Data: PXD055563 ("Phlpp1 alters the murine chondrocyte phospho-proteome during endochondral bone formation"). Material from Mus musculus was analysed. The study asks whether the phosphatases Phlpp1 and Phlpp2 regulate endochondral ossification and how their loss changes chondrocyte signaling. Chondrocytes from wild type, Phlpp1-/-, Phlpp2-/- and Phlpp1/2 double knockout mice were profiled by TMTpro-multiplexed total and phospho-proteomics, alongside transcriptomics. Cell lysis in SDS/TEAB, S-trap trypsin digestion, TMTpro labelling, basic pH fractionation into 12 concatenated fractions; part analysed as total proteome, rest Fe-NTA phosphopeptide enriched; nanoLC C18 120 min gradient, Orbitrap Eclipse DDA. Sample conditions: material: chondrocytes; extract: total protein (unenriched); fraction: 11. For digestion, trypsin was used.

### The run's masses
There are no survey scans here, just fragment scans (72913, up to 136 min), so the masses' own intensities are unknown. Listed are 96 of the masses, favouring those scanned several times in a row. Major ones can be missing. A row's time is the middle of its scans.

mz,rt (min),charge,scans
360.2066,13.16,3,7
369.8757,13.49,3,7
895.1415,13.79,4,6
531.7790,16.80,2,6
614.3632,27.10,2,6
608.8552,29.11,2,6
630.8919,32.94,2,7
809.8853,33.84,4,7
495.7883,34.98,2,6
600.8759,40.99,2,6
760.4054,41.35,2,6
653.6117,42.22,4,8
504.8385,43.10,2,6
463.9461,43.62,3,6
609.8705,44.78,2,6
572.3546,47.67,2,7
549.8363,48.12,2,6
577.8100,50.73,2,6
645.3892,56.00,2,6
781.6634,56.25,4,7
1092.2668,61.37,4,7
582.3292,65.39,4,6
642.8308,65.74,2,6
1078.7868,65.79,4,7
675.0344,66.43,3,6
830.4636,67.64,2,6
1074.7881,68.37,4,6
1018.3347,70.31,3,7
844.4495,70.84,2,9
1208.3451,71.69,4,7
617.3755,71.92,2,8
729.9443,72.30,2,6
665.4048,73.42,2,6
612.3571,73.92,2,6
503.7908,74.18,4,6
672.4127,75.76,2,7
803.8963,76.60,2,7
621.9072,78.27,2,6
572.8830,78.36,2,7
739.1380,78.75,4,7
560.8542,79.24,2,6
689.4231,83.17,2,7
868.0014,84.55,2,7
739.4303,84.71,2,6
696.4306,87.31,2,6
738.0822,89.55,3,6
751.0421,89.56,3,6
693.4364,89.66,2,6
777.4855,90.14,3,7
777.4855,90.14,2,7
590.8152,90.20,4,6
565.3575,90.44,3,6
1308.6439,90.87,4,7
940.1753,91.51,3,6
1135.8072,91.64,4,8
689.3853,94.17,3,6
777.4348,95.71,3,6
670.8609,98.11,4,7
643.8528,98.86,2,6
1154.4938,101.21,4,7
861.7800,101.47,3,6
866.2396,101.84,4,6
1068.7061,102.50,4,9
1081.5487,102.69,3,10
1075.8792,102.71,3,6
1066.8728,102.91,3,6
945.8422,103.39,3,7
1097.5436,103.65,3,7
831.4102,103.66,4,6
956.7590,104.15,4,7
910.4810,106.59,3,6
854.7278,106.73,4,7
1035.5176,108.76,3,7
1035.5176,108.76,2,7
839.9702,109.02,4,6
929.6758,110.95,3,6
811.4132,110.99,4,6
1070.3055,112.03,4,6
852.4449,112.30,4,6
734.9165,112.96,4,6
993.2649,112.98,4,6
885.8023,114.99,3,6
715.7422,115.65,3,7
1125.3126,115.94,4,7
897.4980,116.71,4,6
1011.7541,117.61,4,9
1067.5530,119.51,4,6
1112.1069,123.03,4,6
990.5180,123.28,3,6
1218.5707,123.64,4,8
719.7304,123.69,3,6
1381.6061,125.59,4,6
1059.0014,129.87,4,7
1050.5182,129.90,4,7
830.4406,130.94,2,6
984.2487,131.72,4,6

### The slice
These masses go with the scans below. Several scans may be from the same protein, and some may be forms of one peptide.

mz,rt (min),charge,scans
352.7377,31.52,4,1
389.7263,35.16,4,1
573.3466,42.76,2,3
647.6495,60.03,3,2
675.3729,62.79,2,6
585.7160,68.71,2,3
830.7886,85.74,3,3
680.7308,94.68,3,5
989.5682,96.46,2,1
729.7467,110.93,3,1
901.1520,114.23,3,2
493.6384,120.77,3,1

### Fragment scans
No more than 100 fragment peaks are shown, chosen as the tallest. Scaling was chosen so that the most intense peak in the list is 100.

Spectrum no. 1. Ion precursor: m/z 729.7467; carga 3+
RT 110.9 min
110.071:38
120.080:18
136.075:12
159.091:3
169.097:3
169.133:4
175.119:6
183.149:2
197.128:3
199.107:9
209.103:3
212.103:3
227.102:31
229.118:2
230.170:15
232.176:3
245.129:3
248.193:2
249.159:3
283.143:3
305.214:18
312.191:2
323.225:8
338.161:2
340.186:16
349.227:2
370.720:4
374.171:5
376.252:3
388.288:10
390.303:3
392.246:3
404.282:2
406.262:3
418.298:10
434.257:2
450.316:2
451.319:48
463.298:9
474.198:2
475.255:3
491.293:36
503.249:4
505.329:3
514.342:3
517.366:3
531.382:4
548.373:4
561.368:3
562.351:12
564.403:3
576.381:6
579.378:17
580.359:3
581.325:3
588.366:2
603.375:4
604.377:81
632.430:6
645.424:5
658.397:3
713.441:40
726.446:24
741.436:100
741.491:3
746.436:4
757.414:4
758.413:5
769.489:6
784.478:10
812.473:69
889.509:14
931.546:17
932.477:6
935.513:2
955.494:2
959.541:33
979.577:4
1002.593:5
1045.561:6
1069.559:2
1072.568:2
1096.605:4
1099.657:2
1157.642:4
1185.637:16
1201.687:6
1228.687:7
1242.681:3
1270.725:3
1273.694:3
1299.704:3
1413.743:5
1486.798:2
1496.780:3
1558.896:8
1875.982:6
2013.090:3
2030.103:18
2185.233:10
Matched peaks:
- y1 +K[+304.2071], 451.319
- y2 +Q, 579.378
- y3 +F, 726.446
- y4 +Y, 889.509
- y5 +L, 1002.593
- y7 +PE, 1228.687
- b1 +[+304.2071]-W, 491.293
- b2 +L, 604.377
- b3 +H, 741.436
- b4 +A, 812.473
- b5 +F, 959.541
- b7 +PE, 1185.637
- y2-H2O, 561.368
- y2-NH3, 562.351
- a1, 463.298
- a2, 576.381
- a3, 713.441
- a4, 784.478
- a5, 931.546
- a7, 1157.642
- int. PE-CO, 199.107
- int. HA, 209.103
- int. PE, 227.102
- int. FP, 245.129
- int. PEL, 340.186
- int. FPE, 374.171
- int. PELY, 503.249
- immonium H, 110.071
- immonium F, 120.080
- immonium Y, 136.075
- immonium W, 159.091
- tag ion, 305.214
Putative peptide: [+304.2071]-WLHAFPELYFQK[+304.2071]
Est. probability: 99%

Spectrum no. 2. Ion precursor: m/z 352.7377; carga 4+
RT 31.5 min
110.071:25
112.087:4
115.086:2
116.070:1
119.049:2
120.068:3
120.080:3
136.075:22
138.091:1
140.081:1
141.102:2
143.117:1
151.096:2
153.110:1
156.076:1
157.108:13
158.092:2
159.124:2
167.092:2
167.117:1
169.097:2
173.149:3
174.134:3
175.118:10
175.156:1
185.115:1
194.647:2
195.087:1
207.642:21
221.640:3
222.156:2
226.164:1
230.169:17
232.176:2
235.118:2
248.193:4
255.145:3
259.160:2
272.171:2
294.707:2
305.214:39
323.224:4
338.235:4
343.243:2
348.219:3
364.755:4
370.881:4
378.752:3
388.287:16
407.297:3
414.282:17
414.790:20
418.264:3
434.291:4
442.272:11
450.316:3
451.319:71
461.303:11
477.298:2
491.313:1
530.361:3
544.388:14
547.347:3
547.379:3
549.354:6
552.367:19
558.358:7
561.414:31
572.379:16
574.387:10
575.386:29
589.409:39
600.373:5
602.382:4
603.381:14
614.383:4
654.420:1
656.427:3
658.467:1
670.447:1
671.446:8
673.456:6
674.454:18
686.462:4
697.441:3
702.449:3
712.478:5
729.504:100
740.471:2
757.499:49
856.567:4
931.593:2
Matched peaks:
- y1 +K[+304.2071], 451.319
- y1(2+), 226.164
- y2 +T, 552.367
- b2 +RK[+304.2071], 589.409
- b3 +P, 686.462
- b4 +A, 757.499
- b5 +V, 856.567
- y1-NH3, 434.291
- b2-NH3, 572.379
- b4-NH3, 740.471
- a2, 561.414
- a3, 658.467
- a4, 729.504
- immonium R-NH3, 112.087
- tag ion, 305.214
Putative peptide: RK[+304.2071]PAVTK[+304.2071]
Est. probability: 98%

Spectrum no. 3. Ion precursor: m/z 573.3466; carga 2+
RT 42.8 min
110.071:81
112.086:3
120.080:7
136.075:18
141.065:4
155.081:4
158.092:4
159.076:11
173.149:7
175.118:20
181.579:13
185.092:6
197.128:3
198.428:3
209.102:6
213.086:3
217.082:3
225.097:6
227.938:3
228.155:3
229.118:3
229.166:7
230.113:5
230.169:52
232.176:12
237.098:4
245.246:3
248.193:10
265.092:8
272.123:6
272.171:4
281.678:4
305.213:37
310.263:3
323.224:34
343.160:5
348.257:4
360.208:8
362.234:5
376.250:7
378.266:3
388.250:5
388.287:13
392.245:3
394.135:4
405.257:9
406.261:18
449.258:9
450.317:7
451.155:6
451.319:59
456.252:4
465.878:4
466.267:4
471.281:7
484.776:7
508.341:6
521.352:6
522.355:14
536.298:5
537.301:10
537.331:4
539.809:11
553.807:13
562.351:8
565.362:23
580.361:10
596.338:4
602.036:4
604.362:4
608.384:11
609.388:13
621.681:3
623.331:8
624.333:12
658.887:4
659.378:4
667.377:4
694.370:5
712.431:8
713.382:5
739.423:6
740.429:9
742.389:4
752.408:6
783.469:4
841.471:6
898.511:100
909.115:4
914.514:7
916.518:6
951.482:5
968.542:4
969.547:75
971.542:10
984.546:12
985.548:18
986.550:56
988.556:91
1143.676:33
Matched peaks: no assignments
Putative peptide: no peptide assigned

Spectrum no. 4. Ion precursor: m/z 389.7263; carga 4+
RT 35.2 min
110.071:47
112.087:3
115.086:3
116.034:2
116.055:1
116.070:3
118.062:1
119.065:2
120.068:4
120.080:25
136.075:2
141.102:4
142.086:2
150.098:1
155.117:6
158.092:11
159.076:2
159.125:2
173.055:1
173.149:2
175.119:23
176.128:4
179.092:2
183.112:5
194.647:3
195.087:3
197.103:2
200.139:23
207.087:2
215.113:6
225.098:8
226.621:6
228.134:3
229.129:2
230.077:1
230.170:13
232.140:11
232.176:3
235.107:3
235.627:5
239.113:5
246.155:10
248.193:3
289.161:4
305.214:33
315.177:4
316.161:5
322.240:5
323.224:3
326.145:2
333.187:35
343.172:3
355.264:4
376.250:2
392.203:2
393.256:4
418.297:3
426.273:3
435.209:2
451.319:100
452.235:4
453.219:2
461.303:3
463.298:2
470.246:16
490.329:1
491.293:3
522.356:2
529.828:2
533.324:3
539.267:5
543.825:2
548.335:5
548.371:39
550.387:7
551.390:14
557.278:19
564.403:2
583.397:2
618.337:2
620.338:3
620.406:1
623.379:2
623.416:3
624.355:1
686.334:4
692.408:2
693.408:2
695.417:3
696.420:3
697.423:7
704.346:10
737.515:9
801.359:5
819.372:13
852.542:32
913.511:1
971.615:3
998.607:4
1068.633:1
Matched peaks:
- y1 +R, 175.119
- y2 +G, 232.140
- y3 +T, 333.187
- y4 +H, 470.246
- y4(2+), 235.627
- y5 +S, 557.278
- y6 +F, 704.346
- y7 +D, 819.372
- b1 +[+304.2071]-K[+304.2071], 737.515
- b2 +D, 852.542
- b4(2+) +FS, 543.825
- y1-NH3, 158.092
- y2-NH3, 215.113
- y3-H2O, 315.177
- y3-NH3, 316.161
- y4-H2O, 452.235
- y4-NH3, 453.219
- y4-H2O(2+), 226.621
- y5-H2O, 539.267
- y6-H2O, 686.334
- y7-H2O, 801.359
- b4-H2O, 1068.633
- a3, 971.615
- int. TG, 159.076
- int. SH-CO, 197.103
- int. SH-H2O, 207.087
- int. SH, 225.098
- int. FS, 235.107
- int. HT, 239.113
- int. SHT, 326.145
- immonium H, 110.071
- immonium R-NH3, 112.087
- immonium F, 120.080
- tag ion, 305.214
Putative peptide: [+304.2071]-K[+304.2071]DFSHTGR
Est. probability: 99%

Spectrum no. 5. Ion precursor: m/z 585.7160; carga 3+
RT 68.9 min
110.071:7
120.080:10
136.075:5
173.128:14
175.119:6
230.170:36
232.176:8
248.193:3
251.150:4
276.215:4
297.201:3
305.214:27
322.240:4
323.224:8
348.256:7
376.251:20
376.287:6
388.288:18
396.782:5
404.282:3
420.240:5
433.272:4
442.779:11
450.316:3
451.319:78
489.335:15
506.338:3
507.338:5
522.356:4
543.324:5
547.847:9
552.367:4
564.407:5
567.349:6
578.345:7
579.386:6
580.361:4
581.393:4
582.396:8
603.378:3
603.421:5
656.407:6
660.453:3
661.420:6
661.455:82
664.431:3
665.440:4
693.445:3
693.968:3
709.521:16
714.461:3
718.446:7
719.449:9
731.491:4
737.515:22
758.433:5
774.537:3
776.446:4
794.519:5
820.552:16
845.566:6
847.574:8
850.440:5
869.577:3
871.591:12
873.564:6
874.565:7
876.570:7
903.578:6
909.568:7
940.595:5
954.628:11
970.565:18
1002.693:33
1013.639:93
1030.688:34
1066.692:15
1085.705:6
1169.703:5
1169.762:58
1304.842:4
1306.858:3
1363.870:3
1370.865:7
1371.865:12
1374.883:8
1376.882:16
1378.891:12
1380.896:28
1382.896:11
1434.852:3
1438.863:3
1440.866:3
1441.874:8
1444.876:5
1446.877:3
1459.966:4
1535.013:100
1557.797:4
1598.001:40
Matched peaks:
- y1 +K[+304.2071], 451.319
- y2 +L, 564.407
- y3 +P, 661.455
- y4 +L, 774.537
- y5 +P, 871.591
- b1 +[+304.2071]-K[+304.2071], 737.515
- b2(2+) +M[+15.9949], 442.779
- b4(2+) +PL, 547.847
- y6-CH4SO, 954.628
- b2-CH4SO, 820.552
- b4-CH4SO, 1030.688
- a1, 709.521
- tag ion, 305.214
Putative peptide: [+304.2071]-K[+304.2071]M[+15.9949]PLPLK[+304.2071]
Est. probability: 85%
Competing matches: none of these, probability 15%

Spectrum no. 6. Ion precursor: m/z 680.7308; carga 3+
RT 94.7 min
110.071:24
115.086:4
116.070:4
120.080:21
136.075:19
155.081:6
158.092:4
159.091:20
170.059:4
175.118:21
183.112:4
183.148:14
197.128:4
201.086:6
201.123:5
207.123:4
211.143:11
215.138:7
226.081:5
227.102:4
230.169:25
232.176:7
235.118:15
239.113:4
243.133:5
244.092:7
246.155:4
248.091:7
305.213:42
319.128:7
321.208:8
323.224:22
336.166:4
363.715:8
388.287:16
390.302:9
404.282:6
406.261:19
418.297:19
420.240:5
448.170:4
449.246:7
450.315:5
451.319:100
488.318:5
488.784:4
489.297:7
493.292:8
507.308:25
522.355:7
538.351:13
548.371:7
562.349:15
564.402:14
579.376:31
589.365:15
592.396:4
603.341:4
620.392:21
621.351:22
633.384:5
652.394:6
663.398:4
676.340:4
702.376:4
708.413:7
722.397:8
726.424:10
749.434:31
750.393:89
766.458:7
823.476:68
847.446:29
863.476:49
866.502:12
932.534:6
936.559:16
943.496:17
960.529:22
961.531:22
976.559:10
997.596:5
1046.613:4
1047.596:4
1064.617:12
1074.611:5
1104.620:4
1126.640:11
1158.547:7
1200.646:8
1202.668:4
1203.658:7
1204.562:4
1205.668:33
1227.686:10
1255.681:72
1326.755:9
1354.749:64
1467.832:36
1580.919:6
Matched peaks:
- y1 +R, 175.118
- y4 +LLS, 488.318
- y5 +T, 589.365
- y6 +H, 726.424
- y6(2+), 363.715
- y7 +P, 823.476
- y8 +L, 936.559
- y9 +Q, 1064.617
- b1 +[+304.2071]-T, 406.261
- b2 +T, 507.308
- b3 +I, 620.392
- b4 +E, 749.434
- b5 +N, 863.476
- b6 +I, 976.559
- b7 +Q, 1104.620
- y1-NH3, 158.092
- y6-H2O, 708.413
- y9-H2O, 1046.613
- y9-NH3, 1047.596
- b2-H2O, 489.297
- a3, 592.396
- int. PHT, 336.166
- int. LPHT, 449.246
- immonium H, 110.071
- tag ion, 305.213
Putative peptide: [+304.2071]-TTIENIQLPHTLLSR
Est. probability: 99%

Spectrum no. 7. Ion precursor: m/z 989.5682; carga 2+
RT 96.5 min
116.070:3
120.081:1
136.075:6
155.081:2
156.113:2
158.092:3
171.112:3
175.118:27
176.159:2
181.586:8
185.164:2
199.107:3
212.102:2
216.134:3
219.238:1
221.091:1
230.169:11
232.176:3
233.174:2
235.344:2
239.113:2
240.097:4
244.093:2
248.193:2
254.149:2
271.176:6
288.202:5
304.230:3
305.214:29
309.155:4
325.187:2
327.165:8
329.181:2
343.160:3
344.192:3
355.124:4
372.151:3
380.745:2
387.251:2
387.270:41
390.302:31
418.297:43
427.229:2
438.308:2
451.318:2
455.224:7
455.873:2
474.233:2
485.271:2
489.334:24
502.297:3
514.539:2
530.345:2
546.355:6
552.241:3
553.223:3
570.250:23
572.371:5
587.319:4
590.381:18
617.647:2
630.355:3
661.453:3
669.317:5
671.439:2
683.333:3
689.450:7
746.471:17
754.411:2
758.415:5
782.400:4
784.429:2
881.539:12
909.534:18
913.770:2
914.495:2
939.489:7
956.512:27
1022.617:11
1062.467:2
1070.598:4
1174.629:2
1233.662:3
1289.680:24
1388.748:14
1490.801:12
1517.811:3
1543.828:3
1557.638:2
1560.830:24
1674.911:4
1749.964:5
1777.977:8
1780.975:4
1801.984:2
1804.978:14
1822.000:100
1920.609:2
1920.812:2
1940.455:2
Matched peaks:
- y1 +R, 175.118
- y2 +L, 288.202
- y3 +V, 387.270
- y4 +D, 502.297
- y5 +Q, 630.355
- y6 +Q, 758.415
- y8 +PT, 956.512
- y11 +GYL, 1289.680
- y12 +V, 1388.748
- y14 +AT, 1560.830
- b1 +[+304.2071]-I, 418.297
- b2 +A, 489.334
- b3 +T, 590.381
- b4 +V, 689.450
- b5 +G, 746.471
- b6 +Y, 909.534
- b7 +L, 1022.617
- y1-NH3, 158.092
- y2-NH3, 271.176
- y4-NH3, 485.271
- y8-NH3, 939.489
- b3-H2O, 572.371
- b4-H2O, 671.439
- a1, 390.302
- a4, 661.453
- a6, 881.539
- int. PT-CO, 171.112
- int. PT, 199.107
- int. GY, 221.091
- int. QD, 244.093
- int. PTQ-H2O, 309.155
- int. PTQ, 327.165
- int. ATVG, 329.181
- int. QDV, 343.160
- int. QQD, 372.151
- int. PTQQ, 455.224
- int. PTQQD, 570.250
- int. PTQQDV, 669.317
- immonium Y, 136.075
- tag ion, 305.214
Putative peptide: [+304.2071]-IATVGYLPTQQDVLR
Est. probability: 99%

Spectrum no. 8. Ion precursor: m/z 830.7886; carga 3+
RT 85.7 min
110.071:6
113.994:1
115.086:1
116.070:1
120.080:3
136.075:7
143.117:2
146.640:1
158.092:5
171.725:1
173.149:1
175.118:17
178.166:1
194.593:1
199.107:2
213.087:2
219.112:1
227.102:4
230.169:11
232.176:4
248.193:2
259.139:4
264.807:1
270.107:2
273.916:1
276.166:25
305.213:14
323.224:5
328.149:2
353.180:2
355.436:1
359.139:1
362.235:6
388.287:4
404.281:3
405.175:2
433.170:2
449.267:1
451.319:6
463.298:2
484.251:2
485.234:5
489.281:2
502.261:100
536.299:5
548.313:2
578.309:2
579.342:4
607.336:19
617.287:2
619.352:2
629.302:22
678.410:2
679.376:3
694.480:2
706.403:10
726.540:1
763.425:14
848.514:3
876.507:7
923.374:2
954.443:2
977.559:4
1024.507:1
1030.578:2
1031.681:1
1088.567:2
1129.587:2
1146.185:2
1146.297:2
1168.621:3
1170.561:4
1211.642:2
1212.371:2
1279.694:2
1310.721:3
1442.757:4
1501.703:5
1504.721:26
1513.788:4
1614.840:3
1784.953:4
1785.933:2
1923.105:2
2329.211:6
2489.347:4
Matched peaks:
- y1 +R, 175.118
- y2 +T, 276.166
- y4 +PE, 502.261
- y5 +D, 617.287
- y8 +VMK[+304.2071], 1279.694
- y9 +Y, 1442.757
- y10 +A, 1513.788
- y11 +T, 1614.840
- y13 +GL, 1784.953
- b1 +[+304.2071]-G, 362.235
- b2 +S, 449.267
- b3 +S, 536.299
- b4 +A, 607.336
- b5 +V, 706.403
- b6 +G, 763.425
- b7 +L, 876.507
- b8 +T, 977.559
- b11 +AYV, 1310.721
- y1-NH3, 158.092
- y2-NH3, 259.139
- y3-NH3(2+), 194.593
- y4-H2O, 484.251
- y4-NH3, 485.234
- b9-H2O, 1030.578
- a4, 579.342
- a5, 678.410
- a7, 848.514
- int. PE-CO, 199.107
- int. DP, 213.087
- int. PE, 227.102
- int. PET, 328.149
- int. MK[+304.2071]D, 679.376
- immonium Y, 136.075
- tag ion, 305.213
Putative peptide: [+304.2071]-GSSAVGLTAYVMK[+304.2071]DPETR
Est. probability: 99%

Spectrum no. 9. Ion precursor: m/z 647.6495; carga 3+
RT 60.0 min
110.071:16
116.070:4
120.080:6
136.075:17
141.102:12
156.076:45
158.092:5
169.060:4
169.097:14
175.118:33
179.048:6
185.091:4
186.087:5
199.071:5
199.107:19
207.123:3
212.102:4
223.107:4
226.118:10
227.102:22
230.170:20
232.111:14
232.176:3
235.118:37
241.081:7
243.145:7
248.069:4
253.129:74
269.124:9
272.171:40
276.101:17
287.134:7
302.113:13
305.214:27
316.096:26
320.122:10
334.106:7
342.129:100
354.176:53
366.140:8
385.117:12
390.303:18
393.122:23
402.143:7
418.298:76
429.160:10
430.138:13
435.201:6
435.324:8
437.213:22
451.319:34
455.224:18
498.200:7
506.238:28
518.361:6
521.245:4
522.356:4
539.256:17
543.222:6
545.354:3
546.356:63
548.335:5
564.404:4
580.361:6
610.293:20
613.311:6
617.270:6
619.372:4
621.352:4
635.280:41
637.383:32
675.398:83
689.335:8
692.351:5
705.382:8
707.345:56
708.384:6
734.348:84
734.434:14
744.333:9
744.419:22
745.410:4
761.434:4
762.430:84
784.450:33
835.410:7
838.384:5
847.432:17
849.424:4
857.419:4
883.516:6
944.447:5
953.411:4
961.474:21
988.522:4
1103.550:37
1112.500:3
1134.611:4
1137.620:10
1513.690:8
Matched peaks:
- y1 +H, 156.076
- y2 +P, 253.129
- y3 +T, 354.176
- y5 +GQ, 539.256
- y6 +A, 610.293
- y7 +P, 707.345
- y8 +M, 838.384
- y9 +D, 953.411
- b1 +[+304.2071]-L, 418.298
- b2 +Q, 546.356
- b3 +E, 675.398
- b4 +S, 762.430
- b6 +PE, 988.522
- b7 +D, 1103.550
- y2-H2O, 235.118
- y5-H2O, 521.245
- y7-H2O, 689.335
- b4-H2O, 744.419
- b4-NH3, 745.410
- a1, 390.303
- a2, 518.361
- a4, 734.434
- int. PAG, 226.118
- int. GQT-H2O, 269.124
- int. GQT, 287.134
- int. PED, 342.129
- int. SPED, 429.160
- int. PAGQT, 455.224
- immonium H, 110.071
- tag ion, 305.214
Putative peptide: [+304.2071]-LQESPEDMPAGQTPH
Est. probability: 99%

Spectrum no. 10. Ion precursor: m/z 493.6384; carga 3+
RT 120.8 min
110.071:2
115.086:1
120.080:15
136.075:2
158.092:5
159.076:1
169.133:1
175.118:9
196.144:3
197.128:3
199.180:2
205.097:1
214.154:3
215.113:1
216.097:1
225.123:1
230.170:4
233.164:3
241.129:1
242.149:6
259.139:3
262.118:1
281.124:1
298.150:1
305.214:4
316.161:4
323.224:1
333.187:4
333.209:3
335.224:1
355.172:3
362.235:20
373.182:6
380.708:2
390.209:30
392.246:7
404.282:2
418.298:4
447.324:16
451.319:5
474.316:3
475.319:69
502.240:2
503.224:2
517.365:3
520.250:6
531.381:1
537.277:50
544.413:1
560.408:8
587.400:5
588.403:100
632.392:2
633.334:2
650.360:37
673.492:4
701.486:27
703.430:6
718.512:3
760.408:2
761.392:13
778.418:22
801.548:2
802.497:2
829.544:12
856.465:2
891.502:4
Matched peaks:
- y1 +R, 175.118
- y3 +GT, 333.187
- y4 +G, 390.209
- y5 +F, 537.277
- y6 +L, 650.360
- y7 +Q, 778.418
- y8 +L, 891.502
- b1 +[+304.2071]-G, 362.235
- b2 +I, 475.319
- b3 +L, 588.403
- b4 +L, 701.486
- b5 +Q, 829.544
- y1-NH3, 158.092
- y2-NH3, 259.139
- y3-NH3, 316.161
- y4-NH3, 373.182
- y5-NH3, 520.250
- y6-NH3, 633.334
- y7-H2O, 760.408
- y7-NH3, 761.392
- y7-H2O(2+), 380.708
- a2, 447.324
- a3, 560.408
- a4, 673.492
- a5, 801.548
- int. GT, 159.076
- int. FG, 205.097
- int. LQ-CO, 214.154
- int. GGT, 216.097
- int. LQ, 242.149
- int. FGG, 262.118
- immonium F, 120.080
- tag ion, 305.214
Putative peptide: [+304.2071]-GILLQLFGGTR
Est. probability: 99%

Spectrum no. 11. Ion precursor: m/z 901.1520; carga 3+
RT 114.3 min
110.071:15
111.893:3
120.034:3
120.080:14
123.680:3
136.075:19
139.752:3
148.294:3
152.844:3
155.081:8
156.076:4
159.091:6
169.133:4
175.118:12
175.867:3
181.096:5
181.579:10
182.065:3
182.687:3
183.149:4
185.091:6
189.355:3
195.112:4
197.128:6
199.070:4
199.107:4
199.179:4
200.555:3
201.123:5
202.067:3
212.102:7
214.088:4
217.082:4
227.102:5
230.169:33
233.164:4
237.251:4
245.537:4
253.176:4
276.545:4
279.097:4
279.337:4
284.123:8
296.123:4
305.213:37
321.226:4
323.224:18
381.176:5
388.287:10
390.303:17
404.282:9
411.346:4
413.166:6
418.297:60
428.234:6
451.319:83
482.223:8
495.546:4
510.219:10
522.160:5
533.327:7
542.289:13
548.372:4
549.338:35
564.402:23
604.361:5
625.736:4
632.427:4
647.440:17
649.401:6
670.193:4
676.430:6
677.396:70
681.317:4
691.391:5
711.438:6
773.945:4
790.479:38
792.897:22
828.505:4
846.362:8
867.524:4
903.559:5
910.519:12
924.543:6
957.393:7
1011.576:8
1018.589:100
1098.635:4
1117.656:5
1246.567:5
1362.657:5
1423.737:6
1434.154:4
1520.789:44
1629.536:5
Matched peaks:
- y1 +K[+304.2071], 451.319
- y2 +I, 564.402
- y3 +M[+15.9949], 711.438
- y12(2+), 792.897
- b1 +[+304.2071]-I, 418.297
- b2 +M, 549.338
- b3 +Q, 677.396
- b4 +L, 790.479
- b5 +L, 903.559
- b6 +D, 1018.589
- b7 +V, 1117.656
- y3-CH4SO, 647.440
- y5-CH4SO, 867.524
- y6-CH4SO, 924.543
- y7-CH4SO, 1011.576
- y11-CH4SO, 1423.737
- y12-CH4SO, 1520.789
- a1, 390.303
- a3, 649.401
- int. PG, 155.081
- int. VP-CO, 169.133
- int. PP, 195.112
- int. VP, 197.128
- int. ES-H2O, 199.070
- int. ES, 217.082
- int. PGE, 284.123
- int. PPGE, 381.176
- int. PGEE, 413.166
- int. PPGEE, 510.219
- immonium Y, 136.075
- tag ion, 305.213
Putative peptide: [+304.2071]-IMQLLDVPPGEESGGYM[+15.9949]IK[+304.2071]
Est. probability: 99%

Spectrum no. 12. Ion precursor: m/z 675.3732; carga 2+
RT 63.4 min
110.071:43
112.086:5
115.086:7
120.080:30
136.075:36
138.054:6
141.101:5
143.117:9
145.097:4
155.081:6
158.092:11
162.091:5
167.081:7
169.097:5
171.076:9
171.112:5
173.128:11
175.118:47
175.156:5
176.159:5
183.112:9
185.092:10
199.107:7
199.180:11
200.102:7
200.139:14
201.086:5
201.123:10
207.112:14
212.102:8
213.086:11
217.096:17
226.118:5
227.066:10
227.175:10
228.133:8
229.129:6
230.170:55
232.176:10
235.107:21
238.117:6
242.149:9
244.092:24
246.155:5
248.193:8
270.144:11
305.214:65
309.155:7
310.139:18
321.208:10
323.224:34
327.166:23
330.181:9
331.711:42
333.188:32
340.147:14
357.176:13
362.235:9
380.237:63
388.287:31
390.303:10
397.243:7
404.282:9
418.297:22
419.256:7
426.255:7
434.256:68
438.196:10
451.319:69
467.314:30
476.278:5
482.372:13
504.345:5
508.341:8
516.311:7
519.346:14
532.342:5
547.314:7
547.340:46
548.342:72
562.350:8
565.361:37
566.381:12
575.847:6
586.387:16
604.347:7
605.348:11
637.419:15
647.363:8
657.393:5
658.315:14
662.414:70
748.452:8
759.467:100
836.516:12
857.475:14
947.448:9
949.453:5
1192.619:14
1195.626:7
Matched peaks: no assignments
Putative peptide: no reliable match

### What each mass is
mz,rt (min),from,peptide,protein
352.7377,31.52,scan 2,RK[+304.2071]PAVTK[+304.2071],Tram1
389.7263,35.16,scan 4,[+304.2071]-K[+304.2071]DFSHTGR,Mcm4
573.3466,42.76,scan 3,unknown,-
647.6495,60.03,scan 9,[+304.2071]-LQESPEDMPAGQTPH,Mcm4
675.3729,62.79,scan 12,unknown,-
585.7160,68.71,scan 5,[+304.2071]-K[+304.2071]M[+15.9949]PLPLK[+304.2071],Farsb
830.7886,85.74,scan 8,[+304.2071]-GSSAVGLTAYVMK[+304.2071]DPETR,Mcm4
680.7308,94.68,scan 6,[+304.2071]-TTIENIQLPHTLLSR,Mcm4
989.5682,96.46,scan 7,[+304.2071]-IATVGYLPTQQDVLR,Gna11
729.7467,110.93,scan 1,[+304.2071]-WLHAFPELYFQK[+304.2071],Tram1
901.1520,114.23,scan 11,[+304.2071]-IMQLLDVPPGEESGGYM[+15.9949]IK[+304.2071],Farsb
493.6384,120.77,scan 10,[+304.2071]-GILLQLFGGTR,Mcm4

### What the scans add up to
- Scans 1 and 2: 2 peptides of Translocating chain-associated membrane protein 1 (Tram1, Q91V04). These scans cover residues 176-187 and 336-342 of its 374 residues.
- Scans 4, 6, 8, 9 and 10: 5 peptides of DNA replication licensing factor MCM4 (Mcm4, P49717). These scans cover residues 353-367, 478-496, 536-553 and 628-642 of its 862 residues.
- Scans 5 and 11: 2 peptides of Phenylalanine--tRNA ligase beta subunit (Farsb, Q9WUA2). These scans cover residues 467-473 and 518-536 of its 589 residues.